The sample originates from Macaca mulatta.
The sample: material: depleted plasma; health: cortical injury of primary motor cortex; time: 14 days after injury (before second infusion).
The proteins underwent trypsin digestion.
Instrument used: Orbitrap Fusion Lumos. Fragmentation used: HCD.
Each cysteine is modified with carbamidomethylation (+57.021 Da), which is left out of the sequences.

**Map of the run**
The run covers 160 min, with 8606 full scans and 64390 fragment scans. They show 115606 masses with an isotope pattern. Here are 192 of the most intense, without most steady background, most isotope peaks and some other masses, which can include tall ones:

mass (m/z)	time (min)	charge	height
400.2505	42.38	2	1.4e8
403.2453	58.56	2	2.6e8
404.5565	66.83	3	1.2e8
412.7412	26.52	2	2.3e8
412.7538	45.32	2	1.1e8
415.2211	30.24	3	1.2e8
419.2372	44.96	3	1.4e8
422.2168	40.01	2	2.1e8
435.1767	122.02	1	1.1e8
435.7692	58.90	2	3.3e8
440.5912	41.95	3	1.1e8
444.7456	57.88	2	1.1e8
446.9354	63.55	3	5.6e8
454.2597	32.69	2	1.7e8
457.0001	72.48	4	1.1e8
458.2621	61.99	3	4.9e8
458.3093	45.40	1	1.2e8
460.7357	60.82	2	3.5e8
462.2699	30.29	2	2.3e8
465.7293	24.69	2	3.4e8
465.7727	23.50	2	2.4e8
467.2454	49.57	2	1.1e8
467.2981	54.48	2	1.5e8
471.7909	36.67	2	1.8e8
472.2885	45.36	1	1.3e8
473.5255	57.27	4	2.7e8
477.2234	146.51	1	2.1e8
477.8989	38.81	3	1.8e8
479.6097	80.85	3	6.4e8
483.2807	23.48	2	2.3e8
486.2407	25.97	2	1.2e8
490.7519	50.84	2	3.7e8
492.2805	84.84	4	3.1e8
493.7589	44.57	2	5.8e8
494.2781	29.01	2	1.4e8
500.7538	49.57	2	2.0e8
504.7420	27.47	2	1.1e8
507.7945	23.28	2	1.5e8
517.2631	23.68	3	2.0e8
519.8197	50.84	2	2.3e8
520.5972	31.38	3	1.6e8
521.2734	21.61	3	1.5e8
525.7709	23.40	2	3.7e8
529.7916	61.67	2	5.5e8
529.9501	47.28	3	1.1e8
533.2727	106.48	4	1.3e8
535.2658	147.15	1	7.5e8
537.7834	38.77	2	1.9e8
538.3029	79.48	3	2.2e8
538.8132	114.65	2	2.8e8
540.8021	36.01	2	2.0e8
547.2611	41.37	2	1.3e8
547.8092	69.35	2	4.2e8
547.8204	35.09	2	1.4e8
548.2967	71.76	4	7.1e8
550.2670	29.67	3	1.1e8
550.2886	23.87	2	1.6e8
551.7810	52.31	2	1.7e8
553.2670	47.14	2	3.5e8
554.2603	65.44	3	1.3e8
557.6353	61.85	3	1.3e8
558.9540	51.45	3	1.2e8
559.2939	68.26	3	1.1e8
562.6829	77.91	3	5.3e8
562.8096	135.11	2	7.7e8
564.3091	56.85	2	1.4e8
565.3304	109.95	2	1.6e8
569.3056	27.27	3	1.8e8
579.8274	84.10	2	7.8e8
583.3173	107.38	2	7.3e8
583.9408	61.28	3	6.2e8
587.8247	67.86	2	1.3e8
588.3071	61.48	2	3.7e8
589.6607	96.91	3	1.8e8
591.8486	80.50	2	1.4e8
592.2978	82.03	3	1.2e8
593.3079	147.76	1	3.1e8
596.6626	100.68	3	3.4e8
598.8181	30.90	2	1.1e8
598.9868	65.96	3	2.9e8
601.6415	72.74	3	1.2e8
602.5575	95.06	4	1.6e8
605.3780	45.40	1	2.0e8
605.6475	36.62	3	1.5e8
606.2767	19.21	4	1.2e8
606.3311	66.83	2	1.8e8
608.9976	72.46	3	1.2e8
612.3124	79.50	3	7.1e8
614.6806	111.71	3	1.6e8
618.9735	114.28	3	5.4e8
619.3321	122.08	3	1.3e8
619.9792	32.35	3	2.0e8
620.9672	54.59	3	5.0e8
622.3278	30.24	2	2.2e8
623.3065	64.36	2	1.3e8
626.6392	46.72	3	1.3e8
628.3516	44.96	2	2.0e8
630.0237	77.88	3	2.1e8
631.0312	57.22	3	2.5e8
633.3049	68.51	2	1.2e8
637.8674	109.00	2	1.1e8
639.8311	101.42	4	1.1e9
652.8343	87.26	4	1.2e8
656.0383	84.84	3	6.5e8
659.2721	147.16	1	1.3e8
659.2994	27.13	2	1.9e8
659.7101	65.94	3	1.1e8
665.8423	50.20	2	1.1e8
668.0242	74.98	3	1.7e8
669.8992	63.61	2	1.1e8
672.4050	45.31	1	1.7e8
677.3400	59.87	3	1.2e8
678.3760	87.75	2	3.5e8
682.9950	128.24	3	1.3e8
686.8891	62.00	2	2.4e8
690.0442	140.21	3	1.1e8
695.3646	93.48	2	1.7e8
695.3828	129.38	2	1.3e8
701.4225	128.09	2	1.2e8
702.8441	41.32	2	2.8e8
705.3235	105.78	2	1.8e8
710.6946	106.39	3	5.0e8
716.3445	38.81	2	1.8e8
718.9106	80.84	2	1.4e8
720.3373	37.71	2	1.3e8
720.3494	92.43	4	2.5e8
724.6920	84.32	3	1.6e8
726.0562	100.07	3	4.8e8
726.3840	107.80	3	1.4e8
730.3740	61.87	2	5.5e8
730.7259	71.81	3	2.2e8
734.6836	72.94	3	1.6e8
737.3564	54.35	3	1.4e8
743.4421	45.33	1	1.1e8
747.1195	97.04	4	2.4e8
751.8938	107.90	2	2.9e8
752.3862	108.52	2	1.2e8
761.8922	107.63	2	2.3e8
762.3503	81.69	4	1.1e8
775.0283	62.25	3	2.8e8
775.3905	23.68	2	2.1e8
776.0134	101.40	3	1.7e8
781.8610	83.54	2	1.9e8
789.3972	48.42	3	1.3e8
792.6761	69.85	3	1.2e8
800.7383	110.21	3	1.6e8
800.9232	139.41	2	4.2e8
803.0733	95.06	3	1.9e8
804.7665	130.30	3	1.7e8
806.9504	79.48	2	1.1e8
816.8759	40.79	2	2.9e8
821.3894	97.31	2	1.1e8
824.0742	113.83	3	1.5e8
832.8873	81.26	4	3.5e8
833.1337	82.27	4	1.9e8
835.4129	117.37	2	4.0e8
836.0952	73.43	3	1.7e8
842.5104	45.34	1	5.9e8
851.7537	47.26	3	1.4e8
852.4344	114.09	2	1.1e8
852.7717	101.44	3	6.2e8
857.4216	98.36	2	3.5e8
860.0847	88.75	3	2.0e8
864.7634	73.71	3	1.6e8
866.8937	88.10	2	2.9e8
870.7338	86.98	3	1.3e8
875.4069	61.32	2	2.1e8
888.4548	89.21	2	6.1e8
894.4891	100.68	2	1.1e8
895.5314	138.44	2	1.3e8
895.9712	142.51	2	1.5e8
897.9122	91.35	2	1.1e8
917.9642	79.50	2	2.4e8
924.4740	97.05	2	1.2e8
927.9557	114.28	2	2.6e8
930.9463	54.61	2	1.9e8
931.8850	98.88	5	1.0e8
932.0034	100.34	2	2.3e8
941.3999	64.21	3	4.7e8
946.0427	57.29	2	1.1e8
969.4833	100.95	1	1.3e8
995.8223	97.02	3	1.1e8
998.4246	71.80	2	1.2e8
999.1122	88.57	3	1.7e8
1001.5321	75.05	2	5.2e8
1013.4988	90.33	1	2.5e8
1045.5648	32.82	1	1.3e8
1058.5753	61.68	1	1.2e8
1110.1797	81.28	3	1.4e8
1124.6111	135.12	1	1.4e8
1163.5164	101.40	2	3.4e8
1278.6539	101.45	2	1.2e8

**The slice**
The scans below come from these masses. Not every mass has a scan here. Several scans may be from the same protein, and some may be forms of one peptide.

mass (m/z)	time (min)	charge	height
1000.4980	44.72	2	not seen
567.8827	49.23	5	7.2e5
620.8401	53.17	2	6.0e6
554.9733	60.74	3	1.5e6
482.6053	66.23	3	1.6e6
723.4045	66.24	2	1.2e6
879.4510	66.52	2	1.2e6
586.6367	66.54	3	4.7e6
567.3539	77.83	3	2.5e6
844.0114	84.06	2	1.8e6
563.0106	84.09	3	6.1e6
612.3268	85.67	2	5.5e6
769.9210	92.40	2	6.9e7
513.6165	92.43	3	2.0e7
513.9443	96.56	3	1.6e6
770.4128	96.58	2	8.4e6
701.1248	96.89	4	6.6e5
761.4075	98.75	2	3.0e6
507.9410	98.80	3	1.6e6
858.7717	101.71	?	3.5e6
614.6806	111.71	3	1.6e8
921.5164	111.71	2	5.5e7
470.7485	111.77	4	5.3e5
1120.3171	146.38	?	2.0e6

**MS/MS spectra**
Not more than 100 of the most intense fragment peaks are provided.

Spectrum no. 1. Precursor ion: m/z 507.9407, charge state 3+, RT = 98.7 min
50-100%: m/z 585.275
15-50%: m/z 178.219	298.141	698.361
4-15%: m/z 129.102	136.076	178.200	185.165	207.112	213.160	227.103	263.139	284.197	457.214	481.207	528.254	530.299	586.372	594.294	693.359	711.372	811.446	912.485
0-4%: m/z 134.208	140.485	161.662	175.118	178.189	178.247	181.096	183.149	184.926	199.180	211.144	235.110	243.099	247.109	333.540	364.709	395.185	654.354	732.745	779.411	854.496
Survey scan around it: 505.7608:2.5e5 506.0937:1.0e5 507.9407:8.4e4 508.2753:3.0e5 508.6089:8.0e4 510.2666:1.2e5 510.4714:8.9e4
Putative peptide: LVAYYTLIGAN[-17.0265]GQR - tentative, 40%; or LVAYYTLIGANGQ[-17.0265]R - doubtful, 30%
Too few site-determining ions to place the modification firmly.
Labelled peaks, taking the likeliest candidate:
- y6, 585.275
- y7, 698.361
- a2, 185.165
- y5, 528.254
- y4, 457.214
- immonium Y, 136.076
- b6-H2O, 693.359
- internal-AY-CO, 207.112
- b2, 213.160
- y8, 811.446
- y9, 912.485
- b3, 284.197
- b6, 711.372
- y1, 175.118
- internal-AY, 235.110

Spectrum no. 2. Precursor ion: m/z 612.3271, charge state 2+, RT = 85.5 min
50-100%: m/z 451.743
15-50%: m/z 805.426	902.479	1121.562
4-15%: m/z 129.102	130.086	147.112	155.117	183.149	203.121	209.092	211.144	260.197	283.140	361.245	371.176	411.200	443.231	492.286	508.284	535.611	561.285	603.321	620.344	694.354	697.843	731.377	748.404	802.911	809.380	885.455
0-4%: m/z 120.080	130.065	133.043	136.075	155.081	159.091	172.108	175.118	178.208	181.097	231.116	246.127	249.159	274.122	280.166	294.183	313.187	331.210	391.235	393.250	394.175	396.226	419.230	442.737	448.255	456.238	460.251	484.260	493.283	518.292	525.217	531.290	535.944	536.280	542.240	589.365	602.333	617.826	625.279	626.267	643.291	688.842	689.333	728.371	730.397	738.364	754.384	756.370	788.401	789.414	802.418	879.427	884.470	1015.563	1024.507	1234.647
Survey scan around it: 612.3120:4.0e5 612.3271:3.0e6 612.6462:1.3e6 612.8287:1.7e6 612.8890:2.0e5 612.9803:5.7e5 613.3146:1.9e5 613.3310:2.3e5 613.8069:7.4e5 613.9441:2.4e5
Putative peptide: [-17.0265]-QPLPGQQMTLK - confident, 99%
Labelled peaks:
- y8(2+), 451.743
- y8, 902.479
- y7, 805.426
- y8-NH3(2+), 443.231
- internal-PL-CO, 183.149
- y1, 147.112
- y5, 620.344
- internal-PGQ, 283.140
- y1-H2O, 129.102
- y6, 748.404
- y3, 361.245
- b2, 209.092
- y2, 260.197
- internal-PGQQ, 411.200
- y4, 492.286
- internal-PL, 211.144
- y9(2+), 508.284
- y1-NH3, 130.086
- y6-NH3, 731.377
- precursor-H2O(2+), 603.321
- y8-NH3, 885.455
- y9, 1015.563
- a2, 181.097
- internal-PG, 155.081
- internal-PGQQM, 542.240
- internal-PGQQMT, 643.291
- y7-NH3, 788.401
- a3, 294.183
- y5-H2O, 602.333
- y8-H2O(2+), 442.737
- internal-LPGQ, 396.226
- y8-H2O, 884.470
- b4, 419.230
- y6-H2O, 730.397
- a4, 391.235

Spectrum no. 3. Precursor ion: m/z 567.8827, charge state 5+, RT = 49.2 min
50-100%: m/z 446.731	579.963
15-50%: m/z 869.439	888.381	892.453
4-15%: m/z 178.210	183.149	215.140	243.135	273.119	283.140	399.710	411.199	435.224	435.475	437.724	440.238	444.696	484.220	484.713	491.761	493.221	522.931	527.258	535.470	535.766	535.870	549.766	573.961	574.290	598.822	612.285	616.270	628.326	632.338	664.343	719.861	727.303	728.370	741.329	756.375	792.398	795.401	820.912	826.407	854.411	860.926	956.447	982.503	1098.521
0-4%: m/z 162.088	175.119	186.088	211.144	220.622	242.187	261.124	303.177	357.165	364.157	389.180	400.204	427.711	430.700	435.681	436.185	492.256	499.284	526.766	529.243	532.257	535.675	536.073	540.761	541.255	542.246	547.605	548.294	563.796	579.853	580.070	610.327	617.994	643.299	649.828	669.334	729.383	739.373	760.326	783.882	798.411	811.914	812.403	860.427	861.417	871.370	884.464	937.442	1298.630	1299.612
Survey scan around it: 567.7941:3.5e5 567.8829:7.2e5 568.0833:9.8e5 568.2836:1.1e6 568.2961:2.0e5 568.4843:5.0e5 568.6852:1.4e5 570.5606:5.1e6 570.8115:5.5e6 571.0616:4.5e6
Putative peptide: SGQSEDRQPLPGQQMTLKIEGDHGAR - confident, 99%
Labelled peaks:
- y16(3+), 579.963
- y16(2+), 869.439
- b8, 888.381
- y4, 440.238
- y7, 741.329
- b9(2+), 493.221
- internal-TL, 215.140
- internal-IE, 243.135
- y15(2+), 820.912
- y8, 854.411
- y6, 612.285
- b8(2+), 444.696
- y13(2+), 728.370
- internal-PGQ, 283.140
- y12(2+), 664.343
- internal-PL-CO, 183.149
- y11(2+), 598.822
- b10(2+), 549.766
- b10, 1098.521
- y9(2+), 491.761
- b3, 273.119
- y13-NH3(2+), 719.861
- b9-H2O(2+), 484.220
- y9, 982.503
- b9-NH3(2+), 484.713
- internal-PGQQ, 411.199
- y14(2+), 792.398
- y16-NH3(2+), 860.926
- b10-H2O(2+), 540.761
- y16-H2O(2+), 860.427
- b7, 760.326
- b8-NH3(2+), 436.185
- y3, 303.177
- y14-NH3(2+), 783.882
- internal-LK, 242.187
- y1, 175.119
- b10-NH3(2+), 541.255
- y4(2+), 220.622
- internal-GQ, 186.088
- y8(2+), 427.711
- internal-PL, 211.144
- y10(2+), 548.294
- y15-H2O(2+), 811.914
- y15(3+), 547.605
- y15-NH3(2+), 812.403

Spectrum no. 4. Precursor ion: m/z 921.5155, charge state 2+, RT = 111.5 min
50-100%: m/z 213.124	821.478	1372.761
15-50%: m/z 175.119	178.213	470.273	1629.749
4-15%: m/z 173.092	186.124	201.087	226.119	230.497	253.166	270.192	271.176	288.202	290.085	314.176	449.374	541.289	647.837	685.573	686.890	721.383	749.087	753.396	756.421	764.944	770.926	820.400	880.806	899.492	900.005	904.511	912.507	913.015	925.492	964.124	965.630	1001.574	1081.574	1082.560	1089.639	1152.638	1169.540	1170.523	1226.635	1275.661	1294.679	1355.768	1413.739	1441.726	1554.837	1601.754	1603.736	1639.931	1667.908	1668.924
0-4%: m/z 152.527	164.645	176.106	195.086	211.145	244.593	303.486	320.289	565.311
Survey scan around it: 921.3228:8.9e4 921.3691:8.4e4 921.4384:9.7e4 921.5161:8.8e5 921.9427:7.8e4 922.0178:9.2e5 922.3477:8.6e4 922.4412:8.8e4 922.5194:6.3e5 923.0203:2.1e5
Putative peptide: AELRPGETLNVNFLLR - confident, 99%
Labelled peaks:
- y14(2+), 821.478
- y12, 1372.761
- b4, 470.273
- y1, 175.119
- y9, 1089.639
- y12(2+), 686.890
- precursor-NH3(2+), 913.015
- b15 13C, 1668.924
- precursor-H2O(2+), 912.507
- b2, 201.087
- a15, 1639.931
- y13-NH3(2+), 756.421
- b10(2+), 541.289
- y2-NH3, 271.176
- b12, 1294.679
- b13, 1441.726
- b7, 753.396
- a2, 173.092
- b14, 1554.837
- b15, 1667.908
- b10, 1081.574
- b13(2+), 721.383
- b12(2+), 647.837
- b3, 314.176
- y2-H2O, 270.192
- y13(2+), 764.944
- y2, 288.202

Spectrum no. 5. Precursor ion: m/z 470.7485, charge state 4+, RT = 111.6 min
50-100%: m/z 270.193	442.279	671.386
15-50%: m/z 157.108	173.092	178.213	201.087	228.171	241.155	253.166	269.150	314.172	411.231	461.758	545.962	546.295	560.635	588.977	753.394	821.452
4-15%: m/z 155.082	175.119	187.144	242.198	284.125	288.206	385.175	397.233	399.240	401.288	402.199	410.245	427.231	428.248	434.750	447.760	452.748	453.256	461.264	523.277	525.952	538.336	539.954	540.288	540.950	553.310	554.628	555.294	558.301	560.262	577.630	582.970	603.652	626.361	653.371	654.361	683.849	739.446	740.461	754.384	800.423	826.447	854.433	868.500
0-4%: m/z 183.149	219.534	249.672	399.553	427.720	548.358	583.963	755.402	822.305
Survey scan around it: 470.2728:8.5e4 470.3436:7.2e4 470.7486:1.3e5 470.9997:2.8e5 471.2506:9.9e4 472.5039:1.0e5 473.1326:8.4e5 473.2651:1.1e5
Putative peptide: unassigned

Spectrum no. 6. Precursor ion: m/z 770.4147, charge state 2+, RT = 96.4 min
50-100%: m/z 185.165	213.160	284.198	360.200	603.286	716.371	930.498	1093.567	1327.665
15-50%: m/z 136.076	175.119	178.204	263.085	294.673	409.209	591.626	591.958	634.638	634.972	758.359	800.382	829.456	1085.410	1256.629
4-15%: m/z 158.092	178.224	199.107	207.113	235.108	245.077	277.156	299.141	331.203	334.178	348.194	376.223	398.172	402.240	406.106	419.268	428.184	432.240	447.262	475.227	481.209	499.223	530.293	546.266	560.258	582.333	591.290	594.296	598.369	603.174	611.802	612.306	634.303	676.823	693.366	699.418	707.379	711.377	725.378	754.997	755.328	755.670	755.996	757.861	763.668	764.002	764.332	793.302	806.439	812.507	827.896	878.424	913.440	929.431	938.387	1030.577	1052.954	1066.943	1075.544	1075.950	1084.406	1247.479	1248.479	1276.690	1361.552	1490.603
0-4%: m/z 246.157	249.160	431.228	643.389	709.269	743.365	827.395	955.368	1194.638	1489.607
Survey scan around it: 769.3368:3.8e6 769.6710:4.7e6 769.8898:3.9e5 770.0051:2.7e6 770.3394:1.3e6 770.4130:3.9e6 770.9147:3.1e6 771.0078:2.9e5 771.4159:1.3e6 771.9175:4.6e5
Putative peptide: LVAYYTLIGAN[+0.9840]GQR - confident, 99%
Labelled peaks:
- y6, 603.286
- y9, 930.498
- y10, 1093.567
- y7, 716.371
- y12, 1327.665
- b2, 213.160
- a2, 185.165
- y3, 360.200
- b3, 284.198
- y8, 829.456
- y11, 1256.629
- immonium Y, 136.076
- y1, 175.119
- y5, 546.266
- a4, 419.268
- internal-AY-CO, 207.113
- b4, 447.262
- internal-AYY, 398.172
- y4, 475.227
- internal-AY, 235.108
- internal-YYT, 428.184
- b6-H2O, 693.366
- y1-NH3, 158.092
- internal-AYYT, 499.223
- b7-H2O, 806.439
- b6, 711.377
- internal-VAY, 334.178

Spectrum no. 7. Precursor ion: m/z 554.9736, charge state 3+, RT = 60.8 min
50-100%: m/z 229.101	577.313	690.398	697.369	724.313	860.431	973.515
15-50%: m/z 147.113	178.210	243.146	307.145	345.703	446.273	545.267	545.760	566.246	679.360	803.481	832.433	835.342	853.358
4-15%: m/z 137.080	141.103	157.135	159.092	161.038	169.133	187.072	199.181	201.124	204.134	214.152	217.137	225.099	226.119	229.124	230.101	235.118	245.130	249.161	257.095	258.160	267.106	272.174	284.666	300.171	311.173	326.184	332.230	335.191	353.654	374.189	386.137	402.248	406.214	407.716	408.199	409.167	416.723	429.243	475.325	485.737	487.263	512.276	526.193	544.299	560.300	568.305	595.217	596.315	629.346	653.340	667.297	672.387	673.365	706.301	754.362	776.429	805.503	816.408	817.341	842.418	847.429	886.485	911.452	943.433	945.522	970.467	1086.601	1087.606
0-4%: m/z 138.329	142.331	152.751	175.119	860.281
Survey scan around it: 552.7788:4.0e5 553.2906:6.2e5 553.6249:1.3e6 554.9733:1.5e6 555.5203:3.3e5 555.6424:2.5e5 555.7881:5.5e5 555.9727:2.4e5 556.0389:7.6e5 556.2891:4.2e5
Putative peptide: IRYYTYLIMNKGK - confident, 99%
Labelled peaks:
- b6, 860.431
- y5, 577.313
- y6, 690.398
- b7, 973.515
- b5, 697.369
- y4, 446.273
- a6, 832.433
- y7, 803.481
- y1, 147.113
- b5-H2O, 679.360
- y6(2+), 345.703
- internal-NK, 243.146
- a7, 945.522
- y3, 332.230
- b8 13C, 1087.606
- b4, 596.315
- b8, 1086.601
- y6-NH3, 673.365
- y2, 204.134
- y7(2+), 402.248
- internal-IM-CO, 217.137
- y4-NH3, 429.243
- internal-MNK, 374.189
- b7(2+), 487.263
- b6-H2O, 842.418
- internal-IM, 245.130

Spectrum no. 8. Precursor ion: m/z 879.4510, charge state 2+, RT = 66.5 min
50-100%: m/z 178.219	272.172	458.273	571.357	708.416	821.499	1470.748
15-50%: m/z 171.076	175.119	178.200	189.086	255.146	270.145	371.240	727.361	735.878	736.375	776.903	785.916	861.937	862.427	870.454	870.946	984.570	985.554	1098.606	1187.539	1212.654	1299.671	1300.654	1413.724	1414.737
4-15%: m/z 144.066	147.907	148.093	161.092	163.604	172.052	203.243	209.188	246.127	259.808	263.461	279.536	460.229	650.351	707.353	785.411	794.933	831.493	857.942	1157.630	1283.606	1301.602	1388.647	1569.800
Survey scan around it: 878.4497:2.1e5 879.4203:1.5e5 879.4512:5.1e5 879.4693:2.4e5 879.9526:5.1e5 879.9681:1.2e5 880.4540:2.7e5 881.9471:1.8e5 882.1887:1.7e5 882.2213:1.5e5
Putative peptide: STVGNSNNYLHLSVPR - confident, 99%
Labelled peaks:
- y2, 272.172
- y6, 708.416
- y4, 458.273
- y5, 571.357
- y13, 1470.748
- y7, 821.499
- precursor-NH3(2+), 870.946
- y10, 1212.654
- y11, 1299.671
- y8, 984.570
- b11, 1187.539
- y9, 1098.606
- y3, 371.240
- b2, 189.086
- y13(2+) 13C, 736.375
- y13(2+), 735.878
- b3-H2O, 270.145
- y12 13C, 1414.737
- y1, 175.119
- y2-NH3, 255.146
- y14(2+) 13C, 785.916
- precursor-H2O(2+), 870.454
- y12, 1413.724
- y13-NH3(2+), 727.361
- y14-NH3(2+), 776.903
- b2-H2O, 171.076
- y11(2+), 650.351
- y14(2+), 785.411
- y14, 1569.800
- a2, 161.092
- b12-NH3, 1283.606

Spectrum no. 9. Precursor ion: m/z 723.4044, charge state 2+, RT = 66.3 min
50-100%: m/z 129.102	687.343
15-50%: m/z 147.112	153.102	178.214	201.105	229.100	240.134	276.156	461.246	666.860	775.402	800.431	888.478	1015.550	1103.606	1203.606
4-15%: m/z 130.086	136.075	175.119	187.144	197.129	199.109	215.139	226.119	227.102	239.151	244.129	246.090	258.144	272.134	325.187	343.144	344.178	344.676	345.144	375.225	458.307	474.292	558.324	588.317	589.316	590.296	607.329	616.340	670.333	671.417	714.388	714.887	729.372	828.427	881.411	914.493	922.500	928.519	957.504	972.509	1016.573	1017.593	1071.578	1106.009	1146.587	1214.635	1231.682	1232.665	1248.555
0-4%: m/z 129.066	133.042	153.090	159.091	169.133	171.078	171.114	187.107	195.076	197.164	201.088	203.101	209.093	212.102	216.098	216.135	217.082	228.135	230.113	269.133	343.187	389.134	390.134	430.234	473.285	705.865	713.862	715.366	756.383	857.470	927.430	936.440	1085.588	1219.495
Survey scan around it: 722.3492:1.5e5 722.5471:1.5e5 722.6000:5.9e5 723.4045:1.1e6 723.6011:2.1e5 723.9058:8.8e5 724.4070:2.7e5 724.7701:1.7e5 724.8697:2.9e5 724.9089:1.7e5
Putative peptide: LTQSKIWDVVEK - confident, 99%
Labelled peaks:
- y1-H2O, 129.102
- y7, 888.478
- y9, 1103.606
- y6, 775.402
- y2, 276.156
- y11(2+), 666.860
- y1, 147.112
- y2-H2O, 258.144
- y4, 474.292
- y10-H2O(2+), 607.329
- b8, 972.509
- y5, 589.316
- y3, 375.225
- b9, 1071.578
- precursor-NH3(2+), 714.887
- a2, 187.144
- y8, 1016.573
- precursor-H2O(2+), 714.388
- b3-H2O, 325.187
- y10(2+), 616.340
- y10, 1231.682
- b6, 671.417
- b2, 215.139
- b2-H2O, 197.129
- b5, 558.324
- y1-NH3, 130.086
- y10-NH3, 1214.635
- y9-H2O, 1085.588
- b4, 430.234
- immonium W, 159.091

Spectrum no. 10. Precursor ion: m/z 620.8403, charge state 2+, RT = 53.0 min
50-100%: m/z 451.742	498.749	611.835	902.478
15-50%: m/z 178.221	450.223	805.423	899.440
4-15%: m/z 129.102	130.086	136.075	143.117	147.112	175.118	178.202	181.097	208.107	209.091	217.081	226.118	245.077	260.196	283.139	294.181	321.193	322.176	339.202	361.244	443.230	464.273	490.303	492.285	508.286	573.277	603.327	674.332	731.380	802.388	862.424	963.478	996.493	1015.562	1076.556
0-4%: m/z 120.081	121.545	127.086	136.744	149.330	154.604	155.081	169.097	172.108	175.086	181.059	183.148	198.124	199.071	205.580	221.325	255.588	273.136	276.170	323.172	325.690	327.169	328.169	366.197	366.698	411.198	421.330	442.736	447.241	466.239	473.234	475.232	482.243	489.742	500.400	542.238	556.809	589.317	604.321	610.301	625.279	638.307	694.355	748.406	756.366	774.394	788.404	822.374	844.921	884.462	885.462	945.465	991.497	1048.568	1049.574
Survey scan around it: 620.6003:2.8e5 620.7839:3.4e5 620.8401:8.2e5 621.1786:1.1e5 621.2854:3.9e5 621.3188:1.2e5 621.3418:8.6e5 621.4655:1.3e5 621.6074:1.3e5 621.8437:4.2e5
Against scan 2, the neutral mass is about 17.03 Da heavier. The peaks in common include scan 2's y3, y4, y6, y7, y8, y8(2+), y9 and y9(2+). Moved by the same mass: that scan's b2 to 226.118.
Putative peptide: QPLPGQQMTLK - confident, 99%
Labelled peaks:
- precursor-H2O(2+), 611.835
- y8(2+), 451.742
- y8, 902.478
- y7, 805.423
- y1-H2O, 129.102
- b2-H2O, 208.107
- y9, 1015.562
- b6-H2O, 603.327
- y1, 147.112
- b3, 339.202
- internal-PGQ, 283.139
- b9-H2O, 963.478
- b2-NH3, 209.091
- y8-NH3(2+), 443.230
- b10-H2O, 1076.556
- y3, 361.244
- b3-NH3, 322.176
- b7-H2O, 731.380
- b2, 226.118
- y1-NH3, 130.086
- y2, 260.196
- y4, 492.285
- y9(2+), 508.286
- b3-H2O, 321.193
- b8-H2O, 862.424
- internal-PGQQ, 411.198
- y6, 748.406
- internal-PGQQM, 542.238
- y8-H2O, 884.462
- internal-PG, 155.081
- y8-H2O(2+), 442.736
- y7-NH3, 788.404
- a2, 198.124
- y10(2+), 556.809
- internal-PG-CO, 127.086

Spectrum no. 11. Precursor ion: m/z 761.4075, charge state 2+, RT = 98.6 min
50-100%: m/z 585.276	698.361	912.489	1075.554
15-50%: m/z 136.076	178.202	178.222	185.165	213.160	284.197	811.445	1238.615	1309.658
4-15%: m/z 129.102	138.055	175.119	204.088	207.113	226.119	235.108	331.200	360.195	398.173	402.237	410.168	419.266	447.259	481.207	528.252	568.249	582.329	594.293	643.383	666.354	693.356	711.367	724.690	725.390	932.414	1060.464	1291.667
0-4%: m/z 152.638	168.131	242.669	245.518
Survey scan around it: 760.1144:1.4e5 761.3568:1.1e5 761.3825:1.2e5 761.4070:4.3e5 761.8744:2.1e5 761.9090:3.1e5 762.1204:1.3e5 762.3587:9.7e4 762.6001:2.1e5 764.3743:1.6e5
Against scan 6, the neutral mass is about 18.01 Da lighter. Shared peaks include scan 6's b2, b3, b4, b6, y1 and y3. Shifted by that mass: scan 6's y5 to 528.252, y6 to 585.276, y7 to 698.361, y8 to 811.445, y9 to 912.489.
Putative peptide: LVAYYTLIGAN[-17.0265]GQR - tentative, 60%; or LVAYYTLIGANGQ[-17.0265]R - doubtful, 10%
Too few site-determining ions to place the modification firmly.
Labelled peaks, taking the likeliest candidate:
- y6, 585.276
- y7, 698.361
- y10, 1075.554
- y9, 912.489
- y12, 1309.658
- b2, 213.160
- a2, 185.165
- y8, 811.445
- b3, 284.197
- y11, 1238.615
- immonium Y, 136.076
- y5, 528.252
- y3, 360.195
- internal-AY-CO, 207.113
- a4, 419.266
- internal-AYY, 398.173
- internal-AY, 235.108
- y6-NH3, 568.249
- y1, 175.119
- b4, 447.259
- b6-H2O, 693.356
- b6, 711.367

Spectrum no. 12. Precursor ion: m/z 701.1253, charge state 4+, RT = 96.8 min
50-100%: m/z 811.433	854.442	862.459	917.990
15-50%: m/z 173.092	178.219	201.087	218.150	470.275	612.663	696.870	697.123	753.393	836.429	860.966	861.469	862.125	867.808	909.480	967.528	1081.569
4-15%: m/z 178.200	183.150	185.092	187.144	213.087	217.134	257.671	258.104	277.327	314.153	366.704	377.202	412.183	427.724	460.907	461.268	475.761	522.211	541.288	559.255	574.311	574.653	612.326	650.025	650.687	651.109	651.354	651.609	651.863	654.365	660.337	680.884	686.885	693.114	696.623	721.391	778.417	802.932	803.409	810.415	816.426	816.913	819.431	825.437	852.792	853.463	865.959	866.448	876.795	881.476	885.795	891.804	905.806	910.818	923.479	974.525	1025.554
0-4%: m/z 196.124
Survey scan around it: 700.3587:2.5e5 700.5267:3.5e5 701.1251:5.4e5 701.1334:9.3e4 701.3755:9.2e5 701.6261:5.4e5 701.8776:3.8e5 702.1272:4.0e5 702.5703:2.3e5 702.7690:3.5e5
Compared with scan 4, the neutral mass is about 959.46 Da heavier. The peaks in common include that scan's b2, b4, b7, b10 and b10(2+).
Putative peptide: AELRPGETLNVNFLLRMDRTQEAK - confident, 99%
Labelled peaks:
- y15(2+), 917.990
- b8, 854.442
- b22(3+) 13C, 862.459
- y13(2+), 811.433
- y14(2+) 13C, 861.469
- precursor-NH3(4+), 696.870
- y14(2+), 860.966
- y22(3+), 867.808
- b22(3+), 862.125
- b10, 1081.569
- precursor-NH3(4+) 13C, 697.123
- b7, 753.393
- y15-NH3(2+), 909.480
- y2, 218.150
- b8-H2O, 836.429
- b9, 967.528
- b2, 201.087
- a2, 173.092
- b4, 470.275
- y15(3+) 13C, 612.663
- b10(2+), 541.288
- y16(2+), 974.525
- y22(4+) 13C2, 651.609
- y22(4+) 13C, 651.354
- b8(2+), 427.724
- y23(3+), 910.818
- y14(3+), 574.311
- b23(3+), 885.795
- y11(2+), 680.884
- y15(3+), 612.326
- y22(4+), 651.109
- y22(4+) 13C3, 651.863
- b7(2+), 377.202
- y16(3+), 650.025
- precursor-H2O(4+), 696.623
- y6(2+), 366.704

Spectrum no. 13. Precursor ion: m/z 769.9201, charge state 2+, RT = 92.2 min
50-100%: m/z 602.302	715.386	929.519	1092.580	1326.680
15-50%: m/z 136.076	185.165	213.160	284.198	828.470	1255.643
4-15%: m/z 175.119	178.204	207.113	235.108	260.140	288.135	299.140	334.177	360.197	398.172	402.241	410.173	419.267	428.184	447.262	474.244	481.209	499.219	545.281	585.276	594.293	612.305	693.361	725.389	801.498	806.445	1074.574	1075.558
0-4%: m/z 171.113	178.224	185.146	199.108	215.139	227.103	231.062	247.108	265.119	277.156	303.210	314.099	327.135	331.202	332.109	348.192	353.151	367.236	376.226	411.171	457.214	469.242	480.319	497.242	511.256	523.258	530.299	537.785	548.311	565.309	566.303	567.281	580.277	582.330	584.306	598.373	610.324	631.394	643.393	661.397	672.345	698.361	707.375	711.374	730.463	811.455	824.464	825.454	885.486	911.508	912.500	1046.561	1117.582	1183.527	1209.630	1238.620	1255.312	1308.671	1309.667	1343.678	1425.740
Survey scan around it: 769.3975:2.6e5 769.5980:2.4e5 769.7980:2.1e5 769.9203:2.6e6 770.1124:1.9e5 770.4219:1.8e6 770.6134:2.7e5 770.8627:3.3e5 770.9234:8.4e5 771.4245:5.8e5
Against scan 6, the neutral mass is about 0.99 Da lighter. Recurring here: that scan's b2, b3, b4, b6, y1 and y3. Moved by the same mass: that scan's y4 to 474.244, y5 to 545.281, y6 to 602.302, y7 to 715.386, y8 to 828.470.
Putative peptide: LVAYYTLIGANGQR - confident, 99%
Labelled peaks:
- y6, 602.302
- y9, 929.519
- y10, 1092.580
- y7, 715.386
- y12, 1326.680
- a2, 185.165
- b2, 213.160
- y8, 828.470
- b3, 284.198
- y11, 1255.643
- immonium Y, 136.076
- a4, 419.267
- y5, 545.281
- internal-AY-CO, 207.113
- y3, 360.197
- y4, 474.244
- internal-AY, 235.108
- y1, 175.119
- b4, 447.262
- internal-AYY, 398.172
- b6-H2O, 693.361
- internal-VAY, 334.177
- internal-YYT-H2O, 410.173
- y10-H2O, 1074.574
- y10-NH3, 1075.558
- y6-NH3, 585.276
- internal-YYT, 428.184
- internal-YY-CO, 299.140
- internal-AYYT, 499.219
- b7-H2O, 806.445
- internal-YY, 327.135
- y7-NH3, 698.361
- y12-NH3, 1309.667
- b6, 711.374
- y4-NH3, 457.214
- a5, 582.330
- y12-H2O, 1308.671
- y9-NH3, 912.500
- internal-VAYY, 497.242
- b5, 610.324
- internal-YT-H2O, 247.108
- b7, 824.464
- y11-NH3, 1238.620
- y9-H2O, 911.508
- y10-H2O(2+), 537.785
- internal-TL, 215.139
- internal-YT, 265.119
- y13, 1425.740
- internal-VA, 171.113

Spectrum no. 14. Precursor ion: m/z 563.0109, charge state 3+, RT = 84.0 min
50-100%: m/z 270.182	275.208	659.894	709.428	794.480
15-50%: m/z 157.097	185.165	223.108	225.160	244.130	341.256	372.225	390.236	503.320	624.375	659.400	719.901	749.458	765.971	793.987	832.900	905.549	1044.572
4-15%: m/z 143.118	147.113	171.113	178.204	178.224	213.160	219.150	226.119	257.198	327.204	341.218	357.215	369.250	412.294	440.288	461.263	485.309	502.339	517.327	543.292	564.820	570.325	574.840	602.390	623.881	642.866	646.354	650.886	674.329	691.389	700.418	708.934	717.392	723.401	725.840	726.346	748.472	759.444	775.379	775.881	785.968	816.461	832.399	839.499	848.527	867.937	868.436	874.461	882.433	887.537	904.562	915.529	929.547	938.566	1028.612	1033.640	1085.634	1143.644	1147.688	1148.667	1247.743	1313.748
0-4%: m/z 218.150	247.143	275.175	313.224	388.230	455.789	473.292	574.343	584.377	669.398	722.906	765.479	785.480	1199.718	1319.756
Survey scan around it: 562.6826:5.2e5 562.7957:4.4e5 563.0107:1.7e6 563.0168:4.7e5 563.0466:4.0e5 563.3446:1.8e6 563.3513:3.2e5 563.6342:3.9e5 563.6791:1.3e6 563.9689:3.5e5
Putative peptide: VGLVAVDKGVFVLN[+0.9840]KK - confident, 99%
Labelled peaks:
- y12(2+), 659.894
- y15(2+), 794.480
- b3, 270.182
- y13(2+), 709.428
- y2, 275.208
- y3-H2O, 372.225
- y8, 905.549
- y3, 390.236
- internal-DK, 244.130
- y4, 503.320
- internal-LV-CO, 185.165
- y11(2+), 624.375
- y14(2+), 765.971
- y6, 749.458
- b2, 157.097
- a4, 341.256
- y1, 147.113
- y10, 1148.667
- internal-GL-CO, 143.118
- internal-GLVA, 341.218
- y4-H2O, 485.309
- internal-GL, 171.113
- y10(2+), 574.840
- y9(2+), 517.327
- b9, 839.499
- b11, 1085.634
- y5, 602.390
- b4, 369.250
- b5, 440.288
- y12-H2O(2+), 650.886
- b10, 938.566
- internal-LV, 213.160
- y9, 1033.640
- internal-LN[+0.9840]K, 357.215
- y13-H2O(2+), 700.418
- y2-H2O, 257.198
- y11, 1247.743
- y15-NH3(2+), 785.968
- internal-VF-CO, 219.150
- a5, 412.294
- y7, 848.527
- y15-H2O(2+), 785.480
- internal-VF, 247.143

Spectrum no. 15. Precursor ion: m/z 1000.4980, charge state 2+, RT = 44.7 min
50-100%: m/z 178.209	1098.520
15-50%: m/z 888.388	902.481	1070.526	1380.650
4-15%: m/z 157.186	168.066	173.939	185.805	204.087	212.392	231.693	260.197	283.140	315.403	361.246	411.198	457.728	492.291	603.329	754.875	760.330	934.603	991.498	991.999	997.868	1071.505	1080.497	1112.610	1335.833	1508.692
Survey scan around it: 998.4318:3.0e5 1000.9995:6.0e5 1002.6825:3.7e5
Relative to scan 10, the neutral mass is about 759.32 Da heavier. The peaks in common include scan 10's y2, y3, y4 and y8. Moved by the same mass: that scan's b3 to 1098.520 (b10 here).
Putative peptide: SGQSEDRQPLPGQQMTLK - fairly confident, 90%
Labelled peaks:
- b10, 1098.520
- y8, 902.481
- a10, 1070.526
- b8, 888.388
- b13, 1380.650
- precursor-NH3(2+), 991.999
- internal-PGQ, 283.140
- y2, 260.197
- internal-PGQQ, 411.198
- y10, 1112.610
- y3, 361.246
- y4, 492.291
- b7, 760.330
- b14, 1508.692
- precursor-H2O(2+), 991.498
- b10-H2O, 1080.497
- y5-NH3, 603.329

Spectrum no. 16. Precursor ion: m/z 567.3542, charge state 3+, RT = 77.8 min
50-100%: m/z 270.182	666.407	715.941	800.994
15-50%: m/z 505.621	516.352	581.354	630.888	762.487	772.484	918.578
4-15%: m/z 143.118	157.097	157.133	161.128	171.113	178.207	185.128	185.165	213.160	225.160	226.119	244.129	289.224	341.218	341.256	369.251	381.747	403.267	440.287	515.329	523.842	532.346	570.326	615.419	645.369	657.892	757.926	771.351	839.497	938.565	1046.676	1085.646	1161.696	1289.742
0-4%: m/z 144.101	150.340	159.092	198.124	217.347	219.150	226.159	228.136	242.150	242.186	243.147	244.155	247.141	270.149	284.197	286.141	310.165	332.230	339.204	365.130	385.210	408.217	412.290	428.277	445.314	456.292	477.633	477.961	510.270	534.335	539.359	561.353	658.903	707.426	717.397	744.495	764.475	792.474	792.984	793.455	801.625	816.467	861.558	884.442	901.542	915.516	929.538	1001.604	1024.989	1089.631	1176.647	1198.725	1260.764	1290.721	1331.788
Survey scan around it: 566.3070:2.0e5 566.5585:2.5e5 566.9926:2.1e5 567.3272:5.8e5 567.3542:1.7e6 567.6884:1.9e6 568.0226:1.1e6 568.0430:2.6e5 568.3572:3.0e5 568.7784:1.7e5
Compared with scan 14, the neutral mass is about 13.03 Da heavier. Shared peaks include that scan's b2, b3, b4, b5, b9, b10 and b11. Moved by the same mass: that scan's y3 to 403.267, y4 to 516.352, y5 to 615.419, y6 to 762.487, y7 to 861.558.
Putative peptide: VGLVAVDKGVFVLNKK[+14.0157] - fairly confident, 90%
Labelled peaks:
- y12(2+), 666.407
- y15(2+), 800.994
- y13(2+), 715.941
- b3, 270.182
- y8, 918.578
- y11(2+), 630.888
- y6, 762.487
- y4, 516.352
- y14(2+), 772.484
- y10(2+), 581.354
- y10, 1161.696
- b2, 157.097
- internal-LV-CO, 185.165
- y9(2+), 523.842
- y5, 615.419
- internal-GLVA, 341.218
- internal-DK, 244.129
- y1-H2O, 143.118
- internal-GL, 171.113
- y2, 289.224
- a4, 341.256
- y3, 403.267
- b9, 839.497
- y9, 1046.676
- internal-LV, 213.160
- y1, 161.128
- b5, 440.287
- b4, 369.251
- b10, 938.565
- b11, 1085.646
- y9-NH3(2+), 515.329
- y12-NH3(2+), 657.892
- y6(2+), 381.747
- y13-NH3(2+), 707.426
- y7, 861.558
- y15(3+), 534.335
- y13(3+), 477.633
- internal-NK, 243.147
- y11, 1260.764
- b8-H2O, 764.475
- a3, 242.186
- y15-NH3(2+), 792.474
- a5, 412.290
- internal-VAVD, 385.210
- internal-AVD, 286.141
- y8-NH3, 901.542
- b6, 539.359
- internal-LN, 228.136
- y1-NH3, 144.101
- internal-LVA, 284.197
- precursor-H2O(3+), 561.353

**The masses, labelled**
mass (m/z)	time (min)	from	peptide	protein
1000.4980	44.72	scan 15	SGQSEDRQPLPGQQMTLK	Complement C3 (H9EXI6)
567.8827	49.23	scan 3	SGQSEDRQPLPGQQMTLKIEGDHGAR	Complement C3 (H9EXI6)
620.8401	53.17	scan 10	QPLPGQQMTLK	Complement C3 (H9EXI6)
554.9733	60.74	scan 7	IRYYTYLIMNKGK	Complement C3 (H9EXI6)
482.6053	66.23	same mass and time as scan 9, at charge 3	LTQSKIWDVVEK	Complement C3 (H9EXI6)
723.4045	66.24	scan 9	LTQSKIWDVVEK	Complement C3 (H9EXI6)
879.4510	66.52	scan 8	STVGNSNNYLHLSVPR	Complement C3 (H9EXI6)
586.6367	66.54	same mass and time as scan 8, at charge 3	STVGNSNNYLHLSVPR	Complement C3 (H9EXI6)
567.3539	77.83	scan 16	VGLVAVDKGVFVLNKK[+14.0157]	Complement C3 (H9EXI6)
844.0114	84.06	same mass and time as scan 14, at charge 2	VGLVAVDKGVFVLN[+0.9840]KK	Complement C3 (H9EXI6)
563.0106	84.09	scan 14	VGLVAVDKGVFVLN[+0.9840]KK	Complement C3 (H9EXI6)
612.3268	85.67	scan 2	[-17.0265]-QPLPGQQMTLK	Complement C3 (H9EXI6)
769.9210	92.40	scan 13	LVAYYTLIGANGQR	Complement C3 (H9EXI6)
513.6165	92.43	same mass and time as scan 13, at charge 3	LVAYYTLIGANGQR	Complement C3 (H9EXI6)
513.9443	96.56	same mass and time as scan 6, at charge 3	LVAYYTLIGAN[+0.9840]GQR	Complement C3 (H9EXI6)
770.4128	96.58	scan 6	LVAYYTLIGAN[+0.9840]GQR	Complement C3 (H9EXI6)
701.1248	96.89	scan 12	AELRPGETLNVNFLLRMDRTQEAK	Complement C3 (H9EXI6)
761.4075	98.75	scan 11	LVAYYTLIGAN[-17.0265]GQR (uncertain)	Complement C3 (H9EXI6), if the peptide is right
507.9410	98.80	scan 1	LVAYYTLIGAN[-17.0265]GQR (only a guess)	Complement C3 (H9EXI6), if the peptide is right
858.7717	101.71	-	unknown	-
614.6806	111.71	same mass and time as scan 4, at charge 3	AELRPGETLNVNFLLR	Complement C3 (H9EXI6)
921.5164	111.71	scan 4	AELRPGETLNVNFLLR	Complement C3 (H9EXI6)
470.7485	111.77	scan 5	unknown	-
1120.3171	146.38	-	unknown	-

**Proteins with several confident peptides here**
- Scans 2, 3, 4, 6, 7, 8, 9, 10, 12, 13, 14, 15 and 16: 10 peptides of Complement C3 (C3, H9EXI6). These scans cover residues 447-499, 531-544, 567-608 and 611-622 of its 1663 residues. Scans 1 and 11 may belong here too.